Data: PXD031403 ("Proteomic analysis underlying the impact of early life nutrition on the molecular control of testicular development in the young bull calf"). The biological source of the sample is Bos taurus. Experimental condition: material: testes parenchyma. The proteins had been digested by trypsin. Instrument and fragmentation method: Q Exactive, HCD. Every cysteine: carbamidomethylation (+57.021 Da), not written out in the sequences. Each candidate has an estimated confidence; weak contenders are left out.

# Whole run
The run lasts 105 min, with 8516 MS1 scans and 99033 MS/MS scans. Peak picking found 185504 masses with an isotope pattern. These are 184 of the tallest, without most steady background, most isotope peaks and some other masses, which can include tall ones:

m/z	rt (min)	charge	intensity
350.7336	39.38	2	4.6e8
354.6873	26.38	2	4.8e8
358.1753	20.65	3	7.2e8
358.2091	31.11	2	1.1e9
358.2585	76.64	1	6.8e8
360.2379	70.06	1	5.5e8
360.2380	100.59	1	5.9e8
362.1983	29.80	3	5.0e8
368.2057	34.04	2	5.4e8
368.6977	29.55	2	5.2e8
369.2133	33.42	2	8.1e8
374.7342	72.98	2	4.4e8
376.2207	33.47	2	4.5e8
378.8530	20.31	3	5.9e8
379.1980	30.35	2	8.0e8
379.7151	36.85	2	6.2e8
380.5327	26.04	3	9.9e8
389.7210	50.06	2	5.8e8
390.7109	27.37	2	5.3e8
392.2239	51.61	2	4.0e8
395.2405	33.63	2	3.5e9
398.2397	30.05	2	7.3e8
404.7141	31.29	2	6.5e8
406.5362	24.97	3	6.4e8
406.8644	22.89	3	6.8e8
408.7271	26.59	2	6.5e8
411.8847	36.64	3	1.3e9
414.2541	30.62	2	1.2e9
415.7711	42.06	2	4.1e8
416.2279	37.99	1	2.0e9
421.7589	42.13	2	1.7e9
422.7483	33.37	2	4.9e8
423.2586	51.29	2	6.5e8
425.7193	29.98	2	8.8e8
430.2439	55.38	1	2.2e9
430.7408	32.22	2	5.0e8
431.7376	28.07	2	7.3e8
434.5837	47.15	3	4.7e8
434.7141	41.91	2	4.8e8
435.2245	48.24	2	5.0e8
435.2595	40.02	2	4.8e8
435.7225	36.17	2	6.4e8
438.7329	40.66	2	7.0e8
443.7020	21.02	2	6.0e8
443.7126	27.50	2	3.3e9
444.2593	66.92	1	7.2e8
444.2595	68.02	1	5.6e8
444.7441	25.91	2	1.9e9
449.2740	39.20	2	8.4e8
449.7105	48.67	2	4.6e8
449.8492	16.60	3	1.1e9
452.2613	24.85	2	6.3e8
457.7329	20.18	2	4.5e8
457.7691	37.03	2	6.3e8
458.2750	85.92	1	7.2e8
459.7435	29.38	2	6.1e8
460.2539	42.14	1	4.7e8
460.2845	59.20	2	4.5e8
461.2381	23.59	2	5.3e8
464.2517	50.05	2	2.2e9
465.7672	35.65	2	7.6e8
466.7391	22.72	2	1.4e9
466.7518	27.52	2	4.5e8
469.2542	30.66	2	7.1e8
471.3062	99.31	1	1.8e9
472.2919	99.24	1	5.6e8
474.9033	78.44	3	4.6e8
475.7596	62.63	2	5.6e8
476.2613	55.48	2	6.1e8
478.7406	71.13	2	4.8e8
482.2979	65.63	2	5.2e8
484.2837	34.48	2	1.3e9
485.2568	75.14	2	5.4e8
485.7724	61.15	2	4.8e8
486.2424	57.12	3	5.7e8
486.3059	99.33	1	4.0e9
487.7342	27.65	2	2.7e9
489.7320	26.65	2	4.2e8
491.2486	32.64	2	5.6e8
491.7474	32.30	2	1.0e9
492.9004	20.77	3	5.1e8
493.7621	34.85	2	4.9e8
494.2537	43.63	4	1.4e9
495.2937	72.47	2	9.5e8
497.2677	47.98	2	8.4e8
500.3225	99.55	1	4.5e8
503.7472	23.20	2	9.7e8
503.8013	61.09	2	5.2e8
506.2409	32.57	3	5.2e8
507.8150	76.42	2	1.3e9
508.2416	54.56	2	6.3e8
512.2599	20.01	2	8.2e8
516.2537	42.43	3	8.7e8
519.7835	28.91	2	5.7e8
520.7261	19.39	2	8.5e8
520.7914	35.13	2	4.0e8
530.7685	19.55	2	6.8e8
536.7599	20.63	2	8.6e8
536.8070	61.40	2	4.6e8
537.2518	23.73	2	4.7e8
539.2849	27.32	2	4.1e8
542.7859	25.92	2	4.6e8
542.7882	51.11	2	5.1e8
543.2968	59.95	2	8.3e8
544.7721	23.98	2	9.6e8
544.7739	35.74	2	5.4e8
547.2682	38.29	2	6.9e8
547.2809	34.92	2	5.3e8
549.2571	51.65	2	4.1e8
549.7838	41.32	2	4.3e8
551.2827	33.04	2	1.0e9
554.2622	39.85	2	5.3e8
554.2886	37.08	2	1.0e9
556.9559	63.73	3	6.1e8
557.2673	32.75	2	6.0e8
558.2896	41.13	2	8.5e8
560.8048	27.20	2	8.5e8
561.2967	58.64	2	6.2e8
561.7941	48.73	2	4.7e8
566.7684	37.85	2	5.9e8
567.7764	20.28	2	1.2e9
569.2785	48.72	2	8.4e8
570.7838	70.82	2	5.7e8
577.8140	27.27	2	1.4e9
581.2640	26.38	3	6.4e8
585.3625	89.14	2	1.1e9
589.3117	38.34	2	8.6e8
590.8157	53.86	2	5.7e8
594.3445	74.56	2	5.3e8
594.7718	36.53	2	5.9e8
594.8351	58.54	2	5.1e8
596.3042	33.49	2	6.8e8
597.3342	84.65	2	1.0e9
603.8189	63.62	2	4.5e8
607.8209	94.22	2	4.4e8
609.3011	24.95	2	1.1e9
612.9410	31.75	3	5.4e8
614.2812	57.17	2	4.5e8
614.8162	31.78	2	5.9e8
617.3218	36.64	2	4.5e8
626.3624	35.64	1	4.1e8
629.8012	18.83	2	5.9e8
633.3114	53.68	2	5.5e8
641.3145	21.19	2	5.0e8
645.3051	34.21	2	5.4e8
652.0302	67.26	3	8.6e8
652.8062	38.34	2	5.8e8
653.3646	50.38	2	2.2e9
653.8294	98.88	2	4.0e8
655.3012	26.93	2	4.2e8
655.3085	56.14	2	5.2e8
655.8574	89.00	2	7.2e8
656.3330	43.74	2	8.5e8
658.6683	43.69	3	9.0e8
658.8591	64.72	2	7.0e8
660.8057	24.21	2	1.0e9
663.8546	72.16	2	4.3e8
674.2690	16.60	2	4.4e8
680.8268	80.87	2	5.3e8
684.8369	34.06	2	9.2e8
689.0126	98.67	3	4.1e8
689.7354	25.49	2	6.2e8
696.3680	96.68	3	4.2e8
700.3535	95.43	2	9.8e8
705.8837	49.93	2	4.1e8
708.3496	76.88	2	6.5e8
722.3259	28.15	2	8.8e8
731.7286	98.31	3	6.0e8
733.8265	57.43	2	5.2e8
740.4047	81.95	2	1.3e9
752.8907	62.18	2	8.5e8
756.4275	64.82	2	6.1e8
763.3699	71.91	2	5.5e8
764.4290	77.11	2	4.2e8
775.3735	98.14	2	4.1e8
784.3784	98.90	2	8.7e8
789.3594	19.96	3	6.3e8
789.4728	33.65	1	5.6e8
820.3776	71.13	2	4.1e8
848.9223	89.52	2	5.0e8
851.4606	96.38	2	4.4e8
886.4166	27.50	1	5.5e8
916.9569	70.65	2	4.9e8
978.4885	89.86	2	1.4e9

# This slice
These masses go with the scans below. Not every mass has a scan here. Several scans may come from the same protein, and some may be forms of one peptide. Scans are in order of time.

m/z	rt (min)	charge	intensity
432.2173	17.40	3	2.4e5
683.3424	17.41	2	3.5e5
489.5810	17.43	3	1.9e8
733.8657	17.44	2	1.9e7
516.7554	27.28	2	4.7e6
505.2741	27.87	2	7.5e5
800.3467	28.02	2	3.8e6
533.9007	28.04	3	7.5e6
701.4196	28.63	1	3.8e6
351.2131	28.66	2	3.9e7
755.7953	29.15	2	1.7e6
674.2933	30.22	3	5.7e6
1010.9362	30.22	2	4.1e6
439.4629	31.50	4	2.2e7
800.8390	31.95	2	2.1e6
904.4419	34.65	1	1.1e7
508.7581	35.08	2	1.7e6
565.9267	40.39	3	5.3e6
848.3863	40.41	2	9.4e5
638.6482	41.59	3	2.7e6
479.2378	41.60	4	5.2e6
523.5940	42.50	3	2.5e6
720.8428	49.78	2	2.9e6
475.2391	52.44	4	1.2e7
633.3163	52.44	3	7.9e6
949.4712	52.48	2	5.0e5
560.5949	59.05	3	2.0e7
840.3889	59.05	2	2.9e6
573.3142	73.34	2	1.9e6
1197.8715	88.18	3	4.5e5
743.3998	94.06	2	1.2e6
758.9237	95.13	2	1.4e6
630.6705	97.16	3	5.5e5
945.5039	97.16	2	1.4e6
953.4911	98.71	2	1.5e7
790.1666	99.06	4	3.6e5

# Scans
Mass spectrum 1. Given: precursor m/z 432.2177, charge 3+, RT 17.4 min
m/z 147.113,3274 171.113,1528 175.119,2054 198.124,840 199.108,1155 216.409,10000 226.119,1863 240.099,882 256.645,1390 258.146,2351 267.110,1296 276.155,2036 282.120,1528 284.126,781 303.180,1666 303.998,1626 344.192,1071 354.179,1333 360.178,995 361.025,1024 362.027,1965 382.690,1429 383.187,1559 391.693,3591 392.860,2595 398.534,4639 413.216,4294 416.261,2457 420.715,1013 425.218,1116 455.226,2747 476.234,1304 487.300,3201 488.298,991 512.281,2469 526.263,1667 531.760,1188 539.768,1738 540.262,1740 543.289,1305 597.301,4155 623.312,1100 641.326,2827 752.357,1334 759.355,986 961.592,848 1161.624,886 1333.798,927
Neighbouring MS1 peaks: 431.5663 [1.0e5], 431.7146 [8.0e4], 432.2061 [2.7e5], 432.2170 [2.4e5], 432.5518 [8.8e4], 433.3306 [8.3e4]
Suggested sequence: TPQQAQEVHEK
Assignment confidence: 99%
From: Triosephosphate isomerase (TPI1, Q5E956)
Fragment annotation: 398.534 = y_10(3+), 413.216 = y_3, 597.301 = y_10(2+), 147.113 = y_1, 641.326 = y_5, 455.226 = b_4, 512.281 = y_4, 258.146 = y_2-H2O, 276.155 = y_2, 226.119 = internal PQ, 540.262 = y_9-NH3(2+), 539.768 = y_9-H2O(2+), 526.263 = b_5, 171.113 = a_2, 256.645 = y_4(2+), 752.357 = y_6-NH3, 354.179 = internal PQQ, 476.234 = y_8-NH3(2+), 267.110 = internal HE, 199.108 = b_2, 425.218 = internal PQQA, 623.312 = y_5-H2O, 420.715 = y_7(2+), 198.124 = internal PQ-CO

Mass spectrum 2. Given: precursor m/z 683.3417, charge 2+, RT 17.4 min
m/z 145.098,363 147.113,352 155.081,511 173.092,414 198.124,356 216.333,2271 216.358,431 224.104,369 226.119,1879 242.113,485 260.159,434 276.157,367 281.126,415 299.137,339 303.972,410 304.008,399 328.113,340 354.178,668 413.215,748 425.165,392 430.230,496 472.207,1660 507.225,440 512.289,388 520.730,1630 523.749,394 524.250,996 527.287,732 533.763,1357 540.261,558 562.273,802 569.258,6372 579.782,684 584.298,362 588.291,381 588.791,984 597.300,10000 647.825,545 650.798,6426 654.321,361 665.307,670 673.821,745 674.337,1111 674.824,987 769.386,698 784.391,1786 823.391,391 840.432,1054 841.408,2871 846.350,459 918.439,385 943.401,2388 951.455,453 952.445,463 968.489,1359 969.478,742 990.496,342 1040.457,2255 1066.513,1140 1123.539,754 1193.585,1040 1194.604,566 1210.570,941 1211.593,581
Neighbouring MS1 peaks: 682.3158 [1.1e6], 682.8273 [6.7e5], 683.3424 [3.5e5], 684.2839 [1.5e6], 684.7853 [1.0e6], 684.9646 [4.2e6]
Against scan 1, the neutral mass is about 71.04 Da heavier. The two peak together, so the shorter may have broken off the longer in the ion source. The peaks in common include that scan's y_1, y_2, y_3 and y_4. Shifted by that mass: that scan's b_5 to 597.300 (b_6 here).
Suggested sequence: ATPQQAQEVHEK
Assignment confidence: 99%
From: Triosephosphate isomerase (TPI1, Q5E956)
Fragment annotation: 597.300 = b_6, 968.489 = y_8, 674.337 = precursor-H2O(2+), 840.432 = y_7, 1193.585 = y_10, 674.824 = precursor-NH3(2+), 588.791 = y_10-NH3(2+), 413.215 = y_3, 769.386 = y_6, 354.178 = internal PQQ, 540.261 = y_9-NH3(2+), 647.825 = y_11(2+), 155.081 = b_2-H2O, 951.455 = y_8-NH3, 173.092 = b_2, 823.391 = y_7-NH3, 512.289 = y_4, 588.291 = y_10-H2O(2+), 276.157 = y_2, 145.098 = a_2, 147.113 = y_1

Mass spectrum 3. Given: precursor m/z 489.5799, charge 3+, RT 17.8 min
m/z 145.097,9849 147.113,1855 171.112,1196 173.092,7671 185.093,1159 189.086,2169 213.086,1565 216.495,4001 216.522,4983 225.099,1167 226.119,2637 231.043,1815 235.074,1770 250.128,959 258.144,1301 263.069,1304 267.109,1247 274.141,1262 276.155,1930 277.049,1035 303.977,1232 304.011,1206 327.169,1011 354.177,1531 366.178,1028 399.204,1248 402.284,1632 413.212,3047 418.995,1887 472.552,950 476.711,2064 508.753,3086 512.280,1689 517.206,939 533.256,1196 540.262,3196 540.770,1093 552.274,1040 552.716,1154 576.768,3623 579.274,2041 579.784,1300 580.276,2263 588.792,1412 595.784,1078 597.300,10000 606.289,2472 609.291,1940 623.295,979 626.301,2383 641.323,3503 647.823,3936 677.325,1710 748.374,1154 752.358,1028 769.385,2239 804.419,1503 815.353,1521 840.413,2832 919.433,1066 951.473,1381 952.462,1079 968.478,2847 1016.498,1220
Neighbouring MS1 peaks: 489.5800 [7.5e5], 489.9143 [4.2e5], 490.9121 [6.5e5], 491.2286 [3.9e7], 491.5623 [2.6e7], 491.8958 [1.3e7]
Against scan 2, the neutral mass is about 101.05 Da heavier. The two peak together, so the shorter may have broken off the longer in the ion source. Recurring here: scan 2's y_1, y_2, y_3, y_4, y_6, y_7, y_8 and y_11(2+). Shifted by that mass: scan 2's b_2 to 274.141 (b_3 here).
Suggested sequence: TATPQQAQEVHEK
Assignment confidence: 99%
From: Triosephosphate isomerase (TPI1, Q5E956)
Fragment annotation: 597.300 = y_10(2+), 145.097 = a_2, 173.092 = b_2, 647.823 = y_11(2+), 641.323 = y_5, 540.262 = y_9-NH3(2+), 413.212 = y_3, 968.478 = y_8, 840.413 = y_7, 226.119 = internal PQ, 769.385 = y_6, 609.291 = b_6-H2O, 276.155 = y_2, 147.113 = y_1, 512.280 = y_4, 354.177 = internal PQQ, 588.792 = y_10-NH3(2+), 258.144 = y_2-H2O, 274.141 = b_3, 267.109 = internal HE, 366.178 = internal EVH, 752.358 = y_6-NH3

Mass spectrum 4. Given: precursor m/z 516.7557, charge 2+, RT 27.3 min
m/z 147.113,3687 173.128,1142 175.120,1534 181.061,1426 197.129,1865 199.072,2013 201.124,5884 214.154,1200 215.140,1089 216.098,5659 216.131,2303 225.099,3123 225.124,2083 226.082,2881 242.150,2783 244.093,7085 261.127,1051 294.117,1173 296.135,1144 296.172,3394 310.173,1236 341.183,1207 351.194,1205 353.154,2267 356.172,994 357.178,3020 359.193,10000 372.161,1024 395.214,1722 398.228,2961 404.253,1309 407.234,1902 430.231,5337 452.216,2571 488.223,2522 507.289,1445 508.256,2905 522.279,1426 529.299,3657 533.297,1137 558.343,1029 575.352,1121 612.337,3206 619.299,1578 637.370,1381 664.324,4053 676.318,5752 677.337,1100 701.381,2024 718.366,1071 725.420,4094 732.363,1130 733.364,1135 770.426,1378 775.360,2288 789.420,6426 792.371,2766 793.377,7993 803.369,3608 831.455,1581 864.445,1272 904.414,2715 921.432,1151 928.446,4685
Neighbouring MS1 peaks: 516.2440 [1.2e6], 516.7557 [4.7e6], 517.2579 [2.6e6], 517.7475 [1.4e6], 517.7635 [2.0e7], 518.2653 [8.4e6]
Suggested sequence: NEIM(+15.99)VAPDK
Assignment confidence: 99%
From: Dynein light chain roadblock-type 1 (DYNLRB1, Q3T140)
Fragment annotation: 359.193 = y_3, 244.093 = b_2, 789.420 = y_7, 216.098 = a_2, 430.231 = y_4, 725.420 = y_7-CH4SO, 147.113 = y_1, 529.299 = y_5, 612.337 = y_6-CH4SO, 357.178 = b_3, 226.082 = b_2-H2O, 395.214 = y_7(2+), 341.183 = y_3-H2O

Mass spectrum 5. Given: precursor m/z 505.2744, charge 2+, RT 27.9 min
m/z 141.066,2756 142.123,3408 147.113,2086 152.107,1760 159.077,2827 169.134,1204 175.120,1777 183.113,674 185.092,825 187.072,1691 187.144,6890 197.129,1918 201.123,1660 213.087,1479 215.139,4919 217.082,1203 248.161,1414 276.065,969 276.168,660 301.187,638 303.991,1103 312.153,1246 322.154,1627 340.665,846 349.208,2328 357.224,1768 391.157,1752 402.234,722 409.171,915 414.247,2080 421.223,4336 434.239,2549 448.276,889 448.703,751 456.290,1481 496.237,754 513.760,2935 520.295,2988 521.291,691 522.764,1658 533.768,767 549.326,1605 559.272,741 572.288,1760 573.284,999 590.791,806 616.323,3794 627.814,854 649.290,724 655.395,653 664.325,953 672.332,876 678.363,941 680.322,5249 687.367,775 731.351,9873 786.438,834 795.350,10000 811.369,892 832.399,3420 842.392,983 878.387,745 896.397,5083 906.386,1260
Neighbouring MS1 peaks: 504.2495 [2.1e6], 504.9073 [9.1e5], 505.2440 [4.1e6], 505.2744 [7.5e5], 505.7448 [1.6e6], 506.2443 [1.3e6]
Suggested sequence: AAPDLQPAAR
Assignment confidence: 90%
From: Transmembrane protein 157 (FAM174A, G3MYS9)
Fragment annotation: 434.239 = y_8(2+), 414.247 = y_4, 175.120 = y_1, 655.395 = y_6
Another precursor seems to contribute: ENEVEEVKEEGPK, 3+, precursor 505.92. Ions: 147.113 = y_1, 301.187 = y_3, 559.272 = y_5, 687.367 = y_6, 786.438 = y_7

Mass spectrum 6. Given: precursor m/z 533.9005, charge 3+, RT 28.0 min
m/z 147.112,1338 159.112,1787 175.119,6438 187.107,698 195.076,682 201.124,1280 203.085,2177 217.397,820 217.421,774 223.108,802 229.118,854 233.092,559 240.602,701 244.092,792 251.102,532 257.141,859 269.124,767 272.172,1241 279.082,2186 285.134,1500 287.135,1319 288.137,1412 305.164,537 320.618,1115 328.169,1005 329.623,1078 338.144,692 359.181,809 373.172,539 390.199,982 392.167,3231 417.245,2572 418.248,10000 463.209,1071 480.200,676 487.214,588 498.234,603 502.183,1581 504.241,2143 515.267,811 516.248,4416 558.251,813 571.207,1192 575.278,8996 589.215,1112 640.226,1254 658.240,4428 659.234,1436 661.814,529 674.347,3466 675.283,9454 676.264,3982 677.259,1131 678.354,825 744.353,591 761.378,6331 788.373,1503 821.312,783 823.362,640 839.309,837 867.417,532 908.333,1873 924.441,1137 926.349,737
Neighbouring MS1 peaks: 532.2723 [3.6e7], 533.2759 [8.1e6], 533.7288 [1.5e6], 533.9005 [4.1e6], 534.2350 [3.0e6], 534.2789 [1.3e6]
Suggested sequence: HFGCSSYSVANNEK
Assignment confidence: 99%
From: Cathepsin B (CTSB, P07688)
Fragment annotation: 575.278 = y_5, 761.378 = y_7, 658.240 = b_6-H2O, 674.347 = y_6, 504.241 = y_4, 908.333 = b_8-H2O, 502.183 = b_4, 285.134 = b_2, 147.112 = y_1, 571.207 = b_5-H2O, 924.441 = y_8, 589.215 = b_5, 329.623 = b_6-H2O(2+), 390.199 = y_3, 257.141 = a_2, 839.309 = b_7, 558.251 = y_5-NH3, 821.312 = b_7-H2O, 926.349 = b_8, 744.353 = y_7-NH3, 487.214 = y_4-NH3, 373.172 = y_3-NH3

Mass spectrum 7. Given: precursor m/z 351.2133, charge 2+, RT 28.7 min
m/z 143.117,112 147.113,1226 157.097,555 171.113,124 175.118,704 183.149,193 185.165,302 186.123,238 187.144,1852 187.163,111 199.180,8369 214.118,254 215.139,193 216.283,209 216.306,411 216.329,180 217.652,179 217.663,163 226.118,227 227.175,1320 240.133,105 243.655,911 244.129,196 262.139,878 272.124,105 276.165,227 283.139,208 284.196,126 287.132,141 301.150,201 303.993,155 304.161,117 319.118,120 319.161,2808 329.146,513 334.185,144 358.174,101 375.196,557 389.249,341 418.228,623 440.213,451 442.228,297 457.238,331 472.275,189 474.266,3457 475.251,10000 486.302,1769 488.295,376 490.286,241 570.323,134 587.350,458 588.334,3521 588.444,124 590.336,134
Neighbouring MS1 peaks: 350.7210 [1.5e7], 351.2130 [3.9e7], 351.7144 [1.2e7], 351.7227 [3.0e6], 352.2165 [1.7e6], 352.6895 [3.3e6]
Suggested sequence: IIGVGDK
Assignment confidence: 99%
From: ATP synthase F(1) complex subunit gamma, mitochondrial (ATP5F1C, P05631)
Fragment annotation: 475.251 = y_5, 199.180 = a_2, 588.334 = y_6, 319.161 = y_3, 227.175 = b_2, 147.113 = y_1, 262.139 = y_2, 418.228 = y_4, 157.097 = internal GV, 329.146 = internal GVGD, 457.238 = y_5-H2O, 214.118 = internal GVG, 301.150 = y_3-H2O, 244.129 = y_2-H2O, 570.323 = y_6-H2O, 284.196 = b_3, 171.113 = internal IG, 143.117 = internal IG-CO, 272.124 = internal VGD

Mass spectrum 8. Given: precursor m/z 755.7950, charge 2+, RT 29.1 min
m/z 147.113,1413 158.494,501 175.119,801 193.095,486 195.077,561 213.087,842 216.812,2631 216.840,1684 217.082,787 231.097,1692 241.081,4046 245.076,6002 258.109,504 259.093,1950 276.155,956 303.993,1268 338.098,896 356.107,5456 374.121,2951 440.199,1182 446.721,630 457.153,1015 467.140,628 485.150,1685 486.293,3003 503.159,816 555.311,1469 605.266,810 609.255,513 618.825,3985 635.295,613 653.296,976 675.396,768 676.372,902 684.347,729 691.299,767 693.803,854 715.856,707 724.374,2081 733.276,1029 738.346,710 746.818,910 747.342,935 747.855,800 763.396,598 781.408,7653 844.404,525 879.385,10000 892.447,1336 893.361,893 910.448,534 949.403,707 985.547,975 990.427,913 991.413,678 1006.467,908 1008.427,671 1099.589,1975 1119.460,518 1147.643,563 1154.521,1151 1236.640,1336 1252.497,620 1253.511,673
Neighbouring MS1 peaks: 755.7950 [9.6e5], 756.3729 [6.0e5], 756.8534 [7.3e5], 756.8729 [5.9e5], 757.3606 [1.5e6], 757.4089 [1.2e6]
Suggested sequence: EEDEEPES(+79.97)PLEK
Assignment confidence: 99%
From: Nuclear ubiquitous casein and cyclin-dependent kinase substrate 1 (NUCKS1, Q29S11)
Fragment annotation: 879.385 = y_7, 781.408 = y_7-H3PO4, 245.076 = internal ED, 356.107 = b_3-H2O, 241.081 = b_2-H2O, 486.293 = y_4, 374.121 = b_3, 259.093 = b_2, 231.097 = a_2, 485.150 = b_4-H2O, 555.311 = y_5-H3PO4, 147.113 = y_1, 440.199 = y_7(2+), 1154.521 = y_10-H3PO4, 733.276 = internal PES(+79.97)PLE, 653.296 = y_5, 276.155 = y_2, 990.427 = y_8-H2O, 503.159 = b_4, 217.082 = internal ED-CO, 1253.511 = y_10 isotope, 1008.427 = y_8, 1252.497 = y_10, 910.448 = y_8-H3PO4, 1119.460 = y_9-H2O

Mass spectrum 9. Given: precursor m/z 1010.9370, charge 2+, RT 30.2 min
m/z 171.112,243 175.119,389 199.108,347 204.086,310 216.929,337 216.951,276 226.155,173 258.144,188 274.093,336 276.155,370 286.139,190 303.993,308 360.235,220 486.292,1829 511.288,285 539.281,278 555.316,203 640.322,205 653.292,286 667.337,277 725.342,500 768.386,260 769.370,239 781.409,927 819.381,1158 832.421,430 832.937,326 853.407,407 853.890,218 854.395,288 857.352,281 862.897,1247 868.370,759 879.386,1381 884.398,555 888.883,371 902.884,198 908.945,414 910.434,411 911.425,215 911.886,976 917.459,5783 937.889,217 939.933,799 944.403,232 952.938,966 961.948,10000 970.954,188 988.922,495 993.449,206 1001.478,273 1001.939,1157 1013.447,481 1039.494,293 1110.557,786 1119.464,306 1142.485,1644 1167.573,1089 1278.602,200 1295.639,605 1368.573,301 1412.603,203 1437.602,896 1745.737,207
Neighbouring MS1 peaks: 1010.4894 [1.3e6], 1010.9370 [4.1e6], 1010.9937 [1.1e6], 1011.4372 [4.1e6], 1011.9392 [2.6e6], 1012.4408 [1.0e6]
Against scan 8, this peptide measures about 510.28 Da heavier. Recurring here: that scan's y_2, y_4, y_5 and y_7. Moved by the same mass: scan 8's b_2 to 769.370 (b_7 here), b_3 to 884.398 (b_8 here), b_4 to 1013.447 (b_9 here).
Suggested sequence: TPSPKEEDEEPES(+79.97)PLEK
Assignment confidence: 99%
From: Nuclear ubiquitous casein and cyclin-dependent kinase substrate 1 (NUCKS1, Q29S11)
Fragment annotation: 961.948 = precursor-H3PO4(2+), 486.292 = y_4, 1142.485 = b_10, 879.386 = y_7, 862.897 = y_15-H3PO4(2+), 819.381 = y_14-H3PO4(2+), 1001.939 = precursor-H2O(2+), 911.886 = y_15(2+), 781.409 = y_7-H3PO4, 1437.602 = b_13-H3PO4, 868.370 = y_14(2+), 884.398 = b_8, 1013.447 = b_9, 888.883 = b_16-H3PO4(2+), 276.155 = y_2, 199.108 = b_2, 1119.464 = y_9-H2O, 1368.573 = b_12, 1039.494 = y_9-H3PO4, 653.292 = y_5, 511.288 = b_5, 539.281 = internal PSPKE, 171.112 = a_2, 769.370 = b_7, 937.889 = b_16(2+), 911.425 = y_16-H3PO4(2+), 1745.737 = b_15, 640.322 = b_6, 555.316 = y_5-H3PO4, 1412.603 = y_12-H3PO4, 902.884 = y_15-H2O(2+), 286.139 = b_3, 258.144 = a_3, 226.155 = internal PK

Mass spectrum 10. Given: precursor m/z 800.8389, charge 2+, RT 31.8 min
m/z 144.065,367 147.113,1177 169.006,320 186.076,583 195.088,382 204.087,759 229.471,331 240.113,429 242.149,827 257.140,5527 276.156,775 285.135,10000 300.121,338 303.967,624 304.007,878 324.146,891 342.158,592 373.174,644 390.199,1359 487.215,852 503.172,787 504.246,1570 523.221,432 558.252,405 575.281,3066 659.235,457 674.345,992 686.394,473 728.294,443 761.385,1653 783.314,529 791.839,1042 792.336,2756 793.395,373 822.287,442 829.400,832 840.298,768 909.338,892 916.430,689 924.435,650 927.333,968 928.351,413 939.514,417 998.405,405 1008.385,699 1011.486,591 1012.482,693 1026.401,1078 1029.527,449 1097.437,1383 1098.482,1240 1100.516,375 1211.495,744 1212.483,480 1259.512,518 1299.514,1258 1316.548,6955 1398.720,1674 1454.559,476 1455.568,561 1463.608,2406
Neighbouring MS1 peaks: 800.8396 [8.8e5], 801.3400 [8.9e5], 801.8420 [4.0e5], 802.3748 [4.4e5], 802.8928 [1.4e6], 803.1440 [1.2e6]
Suggested sequence: not identified

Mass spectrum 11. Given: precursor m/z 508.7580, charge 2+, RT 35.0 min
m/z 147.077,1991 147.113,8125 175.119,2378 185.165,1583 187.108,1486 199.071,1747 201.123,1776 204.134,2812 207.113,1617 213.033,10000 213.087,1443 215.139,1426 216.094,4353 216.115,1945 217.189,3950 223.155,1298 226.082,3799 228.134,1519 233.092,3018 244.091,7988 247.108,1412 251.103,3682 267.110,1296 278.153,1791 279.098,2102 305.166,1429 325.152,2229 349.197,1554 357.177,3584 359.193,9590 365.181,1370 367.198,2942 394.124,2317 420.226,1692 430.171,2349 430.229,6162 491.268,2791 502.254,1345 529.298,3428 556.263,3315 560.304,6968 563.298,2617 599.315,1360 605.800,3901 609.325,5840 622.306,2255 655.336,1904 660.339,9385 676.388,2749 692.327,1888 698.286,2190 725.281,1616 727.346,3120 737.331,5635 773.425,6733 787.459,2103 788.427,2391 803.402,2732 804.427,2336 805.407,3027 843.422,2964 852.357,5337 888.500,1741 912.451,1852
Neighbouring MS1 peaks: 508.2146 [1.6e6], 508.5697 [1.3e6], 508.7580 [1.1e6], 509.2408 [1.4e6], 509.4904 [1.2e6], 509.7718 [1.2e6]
Against scan 4, this peptide measures about 16.00 Da lighter. The peaks in common include that scan's b_2, b_3, y_1, y_3, y_4 and y_5. Moved by the same mass: that scan's y_7 to 773.425.
Suggested sequence: NEIMVAPDK
Assignment confidence: 99%
From: Dynein light chain roadblock-type 1 (DYNLRB1, Q3T140)
Fragment annotation: 359.193 = y_3, 660.339 = y_6, 147.113 = y_1, 244.091 = b_2, 773.425 = y_7, 430.229 = y_4, 226.082 = b_2-H2O, 357.177 = b_3, 529.298 = y_5
Another precursor seems to contribute: YDDMAAAMK, 2+, precursor 508.21. Ions: 278.153 = y_2, 279.098 = b_2, 394.124 = b_3, 420.226 = y_4, 491.268 = y_5, 622.306 = y_6, 737.331 = y_7, 852.357 = y_8

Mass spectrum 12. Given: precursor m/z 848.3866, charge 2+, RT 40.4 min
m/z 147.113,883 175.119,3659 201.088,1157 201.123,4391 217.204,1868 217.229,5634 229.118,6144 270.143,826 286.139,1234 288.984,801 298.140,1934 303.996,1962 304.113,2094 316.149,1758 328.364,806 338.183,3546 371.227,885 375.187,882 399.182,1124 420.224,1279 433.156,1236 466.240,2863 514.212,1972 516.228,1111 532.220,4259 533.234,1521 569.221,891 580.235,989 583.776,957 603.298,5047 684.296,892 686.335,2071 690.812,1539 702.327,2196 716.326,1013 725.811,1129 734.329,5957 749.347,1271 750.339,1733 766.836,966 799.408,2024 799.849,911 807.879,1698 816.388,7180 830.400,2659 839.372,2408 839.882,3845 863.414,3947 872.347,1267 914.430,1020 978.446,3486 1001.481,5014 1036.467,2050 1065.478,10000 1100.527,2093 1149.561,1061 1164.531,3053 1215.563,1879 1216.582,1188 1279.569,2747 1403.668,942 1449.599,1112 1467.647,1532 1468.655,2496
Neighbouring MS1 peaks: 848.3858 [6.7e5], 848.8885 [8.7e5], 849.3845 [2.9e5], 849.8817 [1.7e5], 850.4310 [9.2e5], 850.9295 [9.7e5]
Suggested sequence: VESTDVSDLM(+15.99)HQYR
Assignment confidence: 99%
From: Proteasome subunit beta type-8 (PSMB8, Q3T112)
Fragment annotation: 1065.478 = y_8, 816.388 = precursor-CH4SO(2+), 229.118 = b_2, 734.329 = y_12(2+), 603.298 = y_4, 1001.481 = y_8-CH4SO, 201.123 = a_2, 532.220 = b_5, 863.414 = y_6, 175.119 = y_1, 338.183 = y_2, 978.446 = y_7, 1164.531 = y_9, 466.240 = y_3, 1279.569 = y_10, 1468.655 = y_12 isotope, 839.372 = precursor-H2O(2+), 702.327 = y_12-CH4SO(2+), 304.113 = internal STD, 686.335 = y_5-CH4SO, 514.212 = b_5-H2O, 298.140 = b_3-H2O, 316.149 = b_3, 750.339 = y_5, 690.812 = y_11(2+), 1467.647 = y_12, 533.234 = y_8(2+), 433.156 = internal ESTD, 725.811 = y_12-NH3(2+), 399.182 = b_4-H2O

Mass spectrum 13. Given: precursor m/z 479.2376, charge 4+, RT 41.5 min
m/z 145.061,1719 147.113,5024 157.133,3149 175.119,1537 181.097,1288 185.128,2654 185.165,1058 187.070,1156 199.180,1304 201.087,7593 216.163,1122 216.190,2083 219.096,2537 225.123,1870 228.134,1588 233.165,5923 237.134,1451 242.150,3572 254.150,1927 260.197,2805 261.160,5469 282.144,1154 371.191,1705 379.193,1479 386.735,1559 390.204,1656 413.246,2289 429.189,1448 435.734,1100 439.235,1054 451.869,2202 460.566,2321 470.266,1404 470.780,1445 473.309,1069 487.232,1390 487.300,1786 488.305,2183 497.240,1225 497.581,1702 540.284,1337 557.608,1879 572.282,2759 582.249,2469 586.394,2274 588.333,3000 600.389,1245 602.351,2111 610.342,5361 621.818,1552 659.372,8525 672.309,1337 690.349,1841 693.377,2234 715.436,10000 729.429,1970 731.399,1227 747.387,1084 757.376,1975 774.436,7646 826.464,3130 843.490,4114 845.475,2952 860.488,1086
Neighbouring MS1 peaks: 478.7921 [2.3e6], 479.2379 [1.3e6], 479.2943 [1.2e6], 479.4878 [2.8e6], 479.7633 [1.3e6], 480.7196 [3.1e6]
Suggested sequence: SGVYQHVSGEIM(+15.99)GGHAIR
Assignment confidence: 99%
From: Cathepsin B (CTSB, P07688)
Fragment annotation: 610.342 = y_6, 572.282 = y_11(2+), 460.566 = y_13(3+), 693.377 = y_7-CH4SO, 757.376 = y_7, 557.608 = y_15(3+), 690.349 = y_13(2+), 145.061 = b_2, 621.818 = y_12(2+), 175.119 = y_1, 379.193 = y_7(2+), 540.284 = y_11-CH4SO(2+), 672.309 = b_6, 435.734 = y_8(2+)
Another precursor seems to contribute: IQEIQVVK, 2+, precursor 478.79. Ions: 147.113 = y_1, 242.150 = b_2, 371.191 = b_3, 473.309 = y_4, 586.394 = y_5, 715.436 = y_6, 843.490 = y_7

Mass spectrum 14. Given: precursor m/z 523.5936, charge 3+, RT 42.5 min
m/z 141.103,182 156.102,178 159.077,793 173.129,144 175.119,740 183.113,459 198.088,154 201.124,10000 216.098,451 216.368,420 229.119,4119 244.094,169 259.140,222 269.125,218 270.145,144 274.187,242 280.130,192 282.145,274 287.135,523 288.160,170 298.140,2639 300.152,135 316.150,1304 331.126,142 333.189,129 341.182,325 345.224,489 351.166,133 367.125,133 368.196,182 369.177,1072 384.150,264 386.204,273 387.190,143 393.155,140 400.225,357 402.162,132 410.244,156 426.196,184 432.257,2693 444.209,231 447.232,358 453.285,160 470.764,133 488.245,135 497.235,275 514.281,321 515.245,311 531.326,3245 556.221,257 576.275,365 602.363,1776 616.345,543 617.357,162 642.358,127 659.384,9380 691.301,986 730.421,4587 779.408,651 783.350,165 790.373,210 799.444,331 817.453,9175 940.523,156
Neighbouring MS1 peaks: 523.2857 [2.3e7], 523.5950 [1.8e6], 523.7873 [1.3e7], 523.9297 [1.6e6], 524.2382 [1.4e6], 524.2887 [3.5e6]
Suggested sequence: KGPGLYYVDENGTR
Assignment confidence: 90%
From: Proteasome subunit beta type-8 (PSMB8, Q3T112)
Fragment annotation: 691.301 = y_6, 175.119 = y_1, 779.408 = b_7, 616.345 = b_6, 576.275 = y_5, 447.232 = y_4, 259.140 = y_2-NH3, 790.373 = y_7, 280.130 = y_5-NH3(2+), 453.285 = b_5, 333.189 = y_3
Another precursor seems to contribute: DLSAGAVSAVR, 2+, precursor 523.29. Ions: 229.119 = b_2, 274.187 = y_2, 316.150 = b_3, 345.224 = y_3, 387.190 = b_4, 432.257 = y_4, 444.209 = b_5, 515.245 = b_6, 531.326 = y_5, 602.363 = y_6, 659.384 = y_7, 730.421 = y_8, 817.453 = y_9

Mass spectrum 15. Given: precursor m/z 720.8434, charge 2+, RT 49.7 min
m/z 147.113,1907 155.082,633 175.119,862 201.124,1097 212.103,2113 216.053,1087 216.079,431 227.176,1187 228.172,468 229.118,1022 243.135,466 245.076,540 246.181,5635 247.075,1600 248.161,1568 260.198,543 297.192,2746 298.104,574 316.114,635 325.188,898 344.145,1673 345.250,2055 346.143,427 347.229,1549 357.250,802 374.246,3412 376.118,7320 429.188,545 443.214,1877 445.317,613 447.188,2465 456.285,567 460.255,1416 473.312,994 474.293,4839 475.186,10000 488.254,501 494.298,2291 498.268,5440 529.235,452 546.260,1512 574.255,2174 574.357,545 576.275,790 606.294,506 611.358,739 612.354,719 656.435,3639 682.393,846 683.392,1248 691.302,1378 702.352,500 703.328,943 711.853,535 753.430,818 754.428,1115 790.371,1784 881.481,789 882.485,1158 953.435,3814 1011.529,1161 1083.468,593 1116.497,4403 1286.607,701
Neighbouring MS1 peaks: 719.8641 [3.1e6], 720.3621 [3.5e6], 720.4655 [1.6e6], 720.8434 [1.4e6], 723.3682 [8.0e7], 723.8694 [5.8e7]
Against scan 14, the neutral mass is about 128.09 Da lighter. Recurring here: scan 14's y_1, y_5, y_6 and y_7. Moved by the same mass: scan 14's b_6 to 488.254 (b_5 here).
Suggested sequence: GPGLYYVDENGTR
Assignment confidence: 99%
From: Proteasome subunit beta type-8 (PSMB8, Q3T112)
Fragment annotation: 1116.497 = y_9, 953.435 = y_8, 297.192 = a_4, 212.103 = b_3, 790.371 = y_7, 460.255 = a_5, 691.302 = y_6, 325.188 = b_4, 175.119 = y_1, 576.275 = y_5, 1286.607 = y_11, 155.082 = b_2, 606.294 = y_10-H2O(2+), 488.254 = b_5

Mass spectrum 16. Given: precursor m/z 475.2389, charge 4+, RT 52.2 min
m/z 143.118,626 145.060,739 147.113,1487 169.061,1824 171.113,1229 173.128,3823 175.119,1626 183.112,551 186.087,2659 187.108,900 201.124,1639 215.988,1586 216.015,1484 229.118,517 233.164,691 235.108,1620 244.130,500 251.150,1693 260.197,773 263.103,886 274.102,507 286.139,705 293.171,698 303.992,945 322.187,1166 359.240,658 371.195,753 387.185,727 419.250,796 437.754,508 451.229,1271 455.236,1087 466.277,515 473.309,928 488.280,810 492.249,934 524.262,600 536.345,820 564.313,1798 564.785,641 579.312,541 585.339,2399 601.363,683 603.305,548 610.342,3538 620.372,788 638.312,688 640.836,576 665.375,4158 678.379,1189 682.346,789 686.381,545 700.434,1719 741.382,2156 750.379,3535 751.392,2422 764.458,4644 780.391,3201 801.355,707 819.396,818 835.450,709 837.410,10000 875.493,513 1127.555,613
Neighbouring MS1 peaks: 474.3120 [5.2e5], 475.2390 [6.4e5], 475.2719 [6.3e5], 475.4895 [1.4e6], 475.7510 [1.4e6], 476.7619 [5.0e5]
Against scan 13, this peptide measures about 15.99 Da lighter. Recurring here: scan 13's b_2, y_1 and y_6. Moved by the same mass, divided by the ion's charge: that scan's y_7 to 741.382, y_7(2+) to 371.195, y_13(2+) to 682.346, y_13(3+) to 455.236.
Suggested sequence: SGVYQHVSGEIMGGHAIR
Assignment confidence: 99%
From: Cathepsin B (CTSB, P07688)
Fragment annotation: 610.342 = y_6, 741.382 = y_7, 175.119 = y_1, 455.236 = y_13(3+), 492.249 = y_9(2+), 819.396 = y_15-NH3(2+), 682.346 = y_13(2+), 371.195 = y_7(2+), 145.060 = b_2, 359.240 = y_3, 1127.555 = y_11, 244.130 = b_3
Another precursor seems to contribute: IGDTIEFR, 2+, precursor 475.75. Ions: 171.113 = b_2, 286.139 = b_3, 322.187 = y_2, 387.185 = b_4, 451.229 = y_3, 564.313 = y_4, 780.391 = y_6, 837.410 = y_7

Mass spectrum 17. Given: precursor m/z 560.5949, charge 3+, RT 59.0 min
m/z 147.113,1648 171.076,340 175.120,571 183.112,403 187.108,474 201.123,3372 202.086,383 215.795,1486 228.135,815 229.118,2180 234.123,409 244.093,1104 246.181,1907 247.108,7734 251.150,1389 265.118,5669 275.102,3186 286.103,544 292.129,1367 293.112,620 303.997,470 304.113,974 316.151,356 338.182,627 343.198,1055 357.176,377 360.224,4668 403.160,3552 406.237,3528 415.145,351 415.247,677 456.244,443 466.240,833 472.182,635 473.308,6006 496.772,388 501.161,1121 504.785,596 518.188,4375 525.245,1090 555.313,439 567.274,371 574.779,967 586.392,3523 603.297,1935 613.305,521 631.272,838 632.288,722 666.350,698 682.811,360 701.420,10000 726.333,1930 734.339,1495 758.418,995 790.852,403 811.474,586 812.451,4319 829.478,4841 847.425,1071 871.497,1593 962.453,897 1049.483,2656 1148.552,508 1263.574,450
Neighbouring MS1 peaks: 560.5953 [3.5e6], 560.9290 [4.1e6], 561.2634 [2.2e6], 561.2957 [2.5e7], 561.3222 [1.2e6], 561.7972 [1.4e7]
Against scan 12, this peptide measures about 16.00 Da lighter. Recurring here: that scan's b_2, b_3, y_1, y_2, y_3 and y_4. Moved by the same mass, divided by the ion's charge: scan 12's y_5 to 734.339, y_6 to 847.425, y_7 to 962.453, y_8 to 1049.483, y_8(2+) to 525.245.
Suggested sequence: VESTDVSDLMHQYR
Assignment confidence: 99%
From: Proteasome subunit beta type-8 (PSMB8, Q3T112)
Fragment annotation: 201.123 = a_2, 1049.483 = y_8, 229.118 = b_2, 603.297 = y_4, 726.333 = y_12(2+), 734.339 = y_5, 525.245 = y_8(2+), 847.425 = y_6, 304.113 = internal STD, 574.779 = y_9(2+), 962.453 = y_7, 466.240 = y_3, 632.288 = y_10(2+), 338.182 = y_2, 175.120 = y_1, 286.103 = internal STD-H2O, 1148.552 = y_9, 1263.574 = y_10, 790.852 = y_13(2+), 682.811 = y_11(2+), 316.151 = b_3
Another precursor seems to contribute: EYQDLLNVK, 2+, precursor 561.30. Ions: 147.113 = y_1, 246.181 = y_2, 293.112 = b_2, 360.224 = y_3, 473.308 = y_4, 586.392 = y_5, 701.420 = y_6, 829.478 = y_7

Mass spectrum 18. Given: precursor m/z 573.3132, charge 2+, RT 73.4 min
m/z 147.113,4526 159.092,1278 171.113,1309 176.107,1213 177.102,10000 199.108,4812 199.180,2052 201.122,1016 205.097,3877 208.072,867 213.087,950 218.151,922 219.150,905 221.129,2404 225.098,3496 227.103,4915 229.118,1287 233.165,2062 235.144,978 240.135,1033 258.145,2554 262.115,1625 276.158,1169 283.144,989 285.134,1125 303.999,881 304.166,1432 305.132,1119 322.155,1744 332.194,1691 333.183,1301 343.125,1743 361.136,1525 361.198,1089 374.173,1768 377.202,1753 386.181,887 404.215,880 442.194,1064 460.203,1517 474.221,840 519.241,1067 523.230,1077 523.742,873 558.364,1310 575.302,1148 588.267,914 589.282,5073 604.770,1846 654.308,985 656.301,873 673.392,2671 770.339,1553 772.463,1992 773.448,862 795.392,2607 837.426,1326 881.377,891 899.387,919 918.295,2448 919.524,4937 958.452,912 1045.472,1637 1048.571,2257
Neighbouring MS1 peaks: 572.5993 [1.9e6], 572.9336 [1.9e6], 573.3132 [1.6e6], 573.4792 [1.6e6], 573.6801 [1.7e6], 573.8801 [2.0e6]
Suggested sequence: PEFVDIINAK
Assignment confidence: 99%
From: Triosephosphate isomerase (TPI1, Q5E956)
Fragment annotation: 919.524 = y_8, 227.103 = b_2, 199.108 = a_2, 147.113 = y_1, 673.392 = y_6, 1048.571 = y_9, 772.463 = y_7, 374.173 = b_3, 332.194 = y_3, 558.364 = y_5, 201.122 = y_2-NH3, 218.151 = y_2, 588.267 = b_5

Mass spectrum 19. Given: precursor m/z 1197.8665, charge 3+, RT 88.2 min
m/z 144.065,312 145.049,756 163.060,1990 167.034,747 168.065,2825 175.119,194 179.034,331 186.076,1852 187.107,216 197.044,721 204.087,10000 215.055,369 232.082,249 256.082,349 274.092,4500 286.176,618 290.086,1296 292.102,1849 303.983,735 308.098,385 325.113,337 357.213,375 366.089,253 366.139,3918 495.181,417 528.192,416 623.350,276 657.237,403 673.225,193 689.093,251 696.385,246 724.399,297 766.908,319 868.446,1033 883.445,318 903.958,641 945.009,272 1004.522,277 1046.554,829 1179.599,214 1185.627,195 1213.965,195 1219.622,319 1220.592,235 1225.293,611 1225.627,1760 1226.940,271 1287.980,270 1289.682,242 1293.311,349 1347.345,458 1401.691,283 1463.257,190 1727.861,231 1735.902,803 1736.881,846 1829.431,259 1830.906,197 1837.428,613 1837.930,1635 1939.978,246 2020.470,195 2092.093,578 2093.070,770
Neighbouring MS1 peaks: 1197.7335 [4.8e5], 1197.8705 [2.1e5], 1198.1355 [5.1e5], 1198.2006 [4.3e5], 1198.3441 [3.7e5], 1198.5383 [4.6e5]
Suggested sequence: SVVAPAADGGLNLTSTFLR carrying about 1703 Da of N-glycan of unsettled composition
Assignment confidence: 90%
From: Prostaglandin-H2 D-isomerase (PTGDS, O02853)
Fragment annotation: 204.087 = HexNAc, 366.139 = HexHexNAc, 168.065 = HexNAc-2H2O, 186.076 = HexNAc-H2O, 1046.554 = Y1(2+), 286.176 = b_3, 2092.093 = Y1, 528.192 = Hex2HexNAc, 357.213 = b_4, 766.908 = y_15(2+), 144.065 = HexNAc fragment, 724.399 = y_6, 623.350 = y_5, 945.009 = Y0(2+), 187.107 = b_2, 175.119 = y_1

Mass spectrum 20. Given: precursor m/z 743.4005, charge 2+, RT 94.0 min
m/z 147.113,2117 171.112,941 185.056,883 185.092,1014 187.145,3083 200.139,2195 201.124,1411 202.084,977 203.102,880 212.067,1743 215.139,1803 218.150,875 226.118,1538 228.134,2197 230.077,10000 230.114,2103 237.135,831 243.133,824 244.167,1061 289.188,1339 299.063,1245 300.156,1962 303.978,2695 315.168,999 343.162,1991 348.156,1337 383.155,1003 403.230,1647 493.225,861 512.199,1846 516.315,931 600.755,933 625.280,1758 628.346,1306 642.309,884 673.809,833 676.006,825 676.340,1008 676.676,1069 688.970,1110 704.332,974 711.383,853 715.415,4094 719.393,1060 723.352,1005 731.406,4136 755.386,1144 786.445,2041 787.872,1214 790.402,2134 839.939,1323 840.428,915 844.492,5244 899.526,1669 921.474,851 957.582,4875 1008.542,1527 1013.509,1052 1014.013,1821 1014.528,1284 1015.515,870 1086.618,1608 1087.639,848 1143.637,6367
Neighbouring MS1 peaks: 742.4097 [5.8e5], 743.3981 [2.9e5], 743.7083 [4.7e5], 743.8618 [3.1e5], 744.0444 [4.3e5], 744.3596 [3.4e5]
Suggested sequence: NN(+0.98)LGELINTLNAAK
Assignment confidence: 95%
Other possibilities: N(+0.98)NLGELINTLNAAK (5%)
From: Triosephosphate isomerase (TPI1, Q5E956)
Fragment annotation, taking the likeliest candidate: 230.077 = b_2, 1143.637 = y_11, 844.492 = y_8, 957.582 = y_9, 731.406 = y_7, 187.145 = internal TL-CO, 228.134 = internal IN, 200.139 = y_2-H2O, 147.113 = y_1, 343.162 = b_3, 300.156 = internal LGE, 512.199 = b_5-NH3, 215.139 = internal TL, 625.280 = b_6-NH3, 212.067 = b_2-H2O, 403.230 = y_4, 1086.618 = y_10, 201.124 = y_2-NH3, 289.188 = y_3, 383.155 = b_4-NH3, 315.168 = a_3, 202.084 = a_2, 171.112 = internal LG, 516.315 = y_5, 642.309 = b_6, 218.150 = y_2, 243.133 = internal EL

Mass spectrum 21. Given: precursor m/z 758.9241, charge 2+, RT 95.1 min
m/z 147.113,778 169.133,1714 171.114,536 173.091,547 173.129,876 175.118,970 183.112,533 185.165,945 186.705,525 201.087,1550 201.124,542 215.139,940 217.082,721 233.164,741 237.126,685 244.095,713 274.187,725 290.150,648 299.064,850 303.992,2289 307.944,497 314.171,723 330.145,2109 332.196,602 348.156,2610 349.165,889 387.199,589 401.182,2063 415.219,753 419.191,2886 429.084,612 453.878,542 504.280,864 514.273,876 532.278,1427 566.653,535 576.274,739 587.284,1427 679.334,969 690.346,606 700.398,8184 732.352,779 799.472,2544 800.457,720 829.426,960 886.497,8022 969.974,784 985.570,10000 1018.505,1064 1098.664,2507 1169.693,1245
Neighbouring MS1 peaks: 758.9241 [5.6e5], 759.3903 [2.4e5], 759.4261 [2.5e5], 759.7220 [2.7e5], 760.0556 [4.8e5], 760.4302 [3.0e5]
Suggested sequence: EAFAIVSVPLSEVR
Assignment confidence: 85%
Fragment annotation: 985.570 = y_9, 700.398 = y_6, 886.497 = y_8, 419.191 = b_4, 348.156 = b_3, 799.472 = y_7, 1098.664 = y_10, 330.145 = b_3-H2O, 401.182 = b_4-H2O, 201.087 = b_2, 532.278 = b_5, 1169.693 = y_11, 175.118 = y_1, 173.129 = internal LS-CO, 514.273 = b_5-H2O, 504.280 = a_5, 274.187 = y_2, 217.082 = internal SE, 290.150 = internal AFA, 332.196 = internal FAI, 173.091 = a_2, 201.124 = internal LS, 183.112 = internal LS-H2O

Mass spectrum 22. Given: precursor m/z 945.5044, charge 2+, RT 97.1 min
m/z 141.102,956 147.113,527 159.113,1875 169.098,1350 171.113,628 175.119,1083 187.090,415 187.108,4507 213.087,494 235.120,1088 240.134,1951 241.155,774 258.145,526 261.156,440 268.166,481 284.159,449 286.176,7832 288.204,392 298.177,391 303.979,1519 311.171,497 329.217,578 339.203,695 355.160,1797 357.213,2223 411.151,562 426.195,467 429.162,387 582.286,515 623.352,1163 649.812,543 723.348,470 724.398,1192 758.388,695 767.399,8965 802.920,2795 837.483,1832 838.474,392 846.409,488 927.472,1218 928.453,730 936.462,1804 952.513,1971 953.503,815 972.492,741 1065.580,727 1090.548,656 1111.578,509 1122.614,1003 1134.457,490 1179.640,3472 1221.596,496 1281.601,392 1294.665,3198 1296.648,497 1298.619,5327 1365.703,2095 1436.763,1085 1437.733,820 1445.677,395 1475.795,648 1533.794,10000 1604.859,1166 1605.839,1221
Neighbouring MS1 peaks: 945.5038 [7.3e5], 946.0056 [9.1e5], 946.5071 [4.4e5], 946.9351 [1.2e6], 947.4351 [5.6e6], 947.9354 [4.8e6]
Suggested sequence: SVVAPAADGGLN(+0.98)LTSTFLR
Assignment confidence: 99%
From: Prostaglandin-H2 D-isomerase (PTGDS, O02853)
Fragment annotation: 1533.794 = y_15, 767.399 = y_15(2+), 286.176 = b_3, 187.108 = b_2, 1179.640 = y_11, 1294.665 = y_12, 802.920 = y_16(2+), 357.213 = b_4, 1365.703 = y_13, 952.513 = y_8, 240.134 = internal APA, 159.113 = a_2, 837.483 = y_7, 355.160 = internal PAAD, 169.098 = b_2-H2O, 724.398 = y_6, 623.352 = y_5, 175.119 = y_1, 1122.614 = y_10, 1437.733 = b_16-H2O, 339.203 = b_4-H2O, 758.388 = y_15-H2O(2+), 171.113 = internal VA, 329.217 = a_4, 311.171 = internal APAA, 268.166 = b_3-H2O, 288.204 = y_2

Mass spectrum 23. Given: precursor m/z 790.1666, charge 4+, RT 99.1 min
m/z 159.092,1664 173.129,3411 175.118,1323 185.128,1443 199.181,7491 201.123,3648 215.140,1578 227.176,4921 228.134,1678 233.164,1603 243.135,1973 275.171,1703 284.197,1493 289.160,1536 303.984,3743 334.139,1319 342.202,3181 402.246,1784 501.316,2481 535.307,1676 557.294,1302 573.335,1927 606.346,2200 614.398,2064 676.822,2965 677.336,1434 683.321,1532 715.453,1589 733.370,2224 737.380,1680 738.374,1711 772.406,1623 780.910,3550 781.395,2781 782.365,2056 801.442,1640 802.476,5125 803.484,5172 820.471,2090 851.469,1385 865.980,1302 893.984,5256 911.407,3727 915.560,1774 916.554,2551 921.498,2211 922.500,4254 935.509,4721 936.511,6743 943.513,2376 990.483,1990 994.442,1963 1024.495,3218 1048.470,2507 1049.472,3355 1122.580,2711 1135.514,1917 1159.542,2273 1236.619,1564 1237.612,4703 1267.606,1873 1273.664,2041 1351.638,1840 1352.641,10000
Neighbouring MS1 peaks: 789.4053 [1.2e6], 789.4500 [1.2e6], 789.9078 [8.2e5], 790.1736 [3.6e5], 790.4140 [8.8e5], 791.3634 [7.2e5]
Suggested sequence: ELASQPDVDGFLVGGASLKPEFVDIINAKQ
Assignment confidence: 90%
From: Triosephosphate isomerase (TPI1, Q5E956)
Fragment annotation: 893.984 = y_17(2+), 943.513 = y_18(2+), 1159.542 = b_11, 1273.664 = y_11, 243.135 = b_2, 994.442 = b_10-H2O, 573.335 = y_5, 275.171 = y_2, 801.442 = y_7, 215.140 = a_2, 1236.619 = b_24(2+)

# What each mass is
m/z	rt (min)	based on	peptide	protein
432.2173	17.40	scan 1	TPQQAQEVHEK	TPI1
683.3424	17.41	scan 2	ATPQQAQEVHEK	TPI1
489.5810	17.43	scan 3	TATPQQAQEVHEK	TPI1
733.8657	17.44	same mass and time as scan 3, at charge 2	TATPQQAQEVHEK	TPI1
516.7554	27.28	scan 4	NEIM(+15.99)VAPDK	DYNLRB1
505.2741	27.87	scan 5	AAPDLQPAAR	FAM174A
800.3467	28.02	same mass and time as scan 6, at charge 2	HFGCSSYSVANNEK	CTSB
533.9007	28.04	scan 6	HFGCSSYSVANNEK	CTSB
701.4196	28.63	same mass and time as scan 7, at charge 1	IIGVGDK	ATP5F1C
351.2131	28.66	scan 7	IIGVGDK	ATP5F1C
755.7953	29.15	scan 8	EEDEEPES(+79.97)PLEK	NUCKS1
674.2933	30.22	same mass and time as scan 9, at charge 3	TPSPKEEDEEPES(+79.97)PLEK	NUCKS1
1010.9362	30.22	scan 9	TPSPKEEDEEPES(+79.97)PLEK	NUCKS1
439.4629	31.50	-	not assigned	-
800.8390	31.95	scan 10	not assigned	-
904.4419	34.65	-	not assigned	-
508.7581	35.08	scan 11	NEIMVAPDK	DYNLRB1
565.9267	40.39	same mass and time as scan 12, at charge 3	VESTDVSDLM(+15.99)HQYR	PSMB8
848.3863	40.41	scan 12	VESTDVSDLM(+15.99)HQYR	PSMB8
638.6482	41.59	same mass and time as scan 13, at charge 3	SGVYQHVSGEIM(+15.99)GGHAIR	CTSB
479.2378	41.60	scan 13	SGVYQHVSGEIM(+15.99)GGHAIR	CTSB
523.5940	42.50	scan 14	KGPGLYYVDENGTR	PSMB8
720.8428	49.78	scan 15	GPGLYYVDENGTR	PSMB8
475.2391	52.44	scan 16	SGVYQHVSGEIMGGHAIR	CTSB
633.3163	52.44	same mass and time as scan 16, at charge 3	SGVYQHVSGEIMGGHAIR	CTSB
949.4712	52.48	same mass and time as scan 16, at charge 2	SGVYQHVSGEIMGGHAIR	CTSB
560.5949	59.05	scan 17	VESTDVSDLMHQYR	PSMB8
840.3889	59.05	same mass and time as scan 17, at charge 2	VESTDVSDLMHQYR	PSMB8
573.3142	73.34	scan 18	PEFVDIINAK	TPI1
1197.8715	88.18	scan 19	SVVAPAADGGLNLTSTFLR plus an N-glycan near 1703 Da; its composition is open	PTGDS
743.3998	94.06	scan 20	NN(+0.98)LGELINTLNAAK (site uncertain)	TPI1
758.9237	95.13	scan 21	EAFAIVSVPLSEVR	-
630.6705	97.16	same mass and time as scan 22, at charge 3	SVVAPAADGGLN(+0.98)LTSTFLR	PTGDS
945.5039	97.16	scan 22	SVVAPAADGGLN(+0.98)LTSTFLR	PTGDS
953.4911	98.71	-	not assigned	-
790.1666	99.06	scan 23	ELASQPDVDGFLVGGASLKPEFVDIINAKQ	TPI1

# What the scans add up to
- Scans 1, 2, 3, 18, 20 and 23: 6 peptides of Triosephosphate isomerase (TPI1, Q5E956). These scans cover residues 20-33, 176-188 and 220-249 of its 249 residues.
- Scans 6, 13 and 16: 2 peptides of Cathepsin B (CTSB, P07688). These scans cover residues 224-237 and 264-281 of its 335 residues.
- Scans 8 and 9: 2 peptides of Nuclear ubiquitous casein and cyclin-dependent kinase substrate 1 (NUCKS1, Q29S11). These scans cover residues 202-218 of its 243 residues.
- Scans 12, 14, 15 and 17: 3 peptides of Proteasome subunit beta type-8 (PSMB8, Q3T112). These scans cover residues 179-192 and 259-272 of its 276 residues.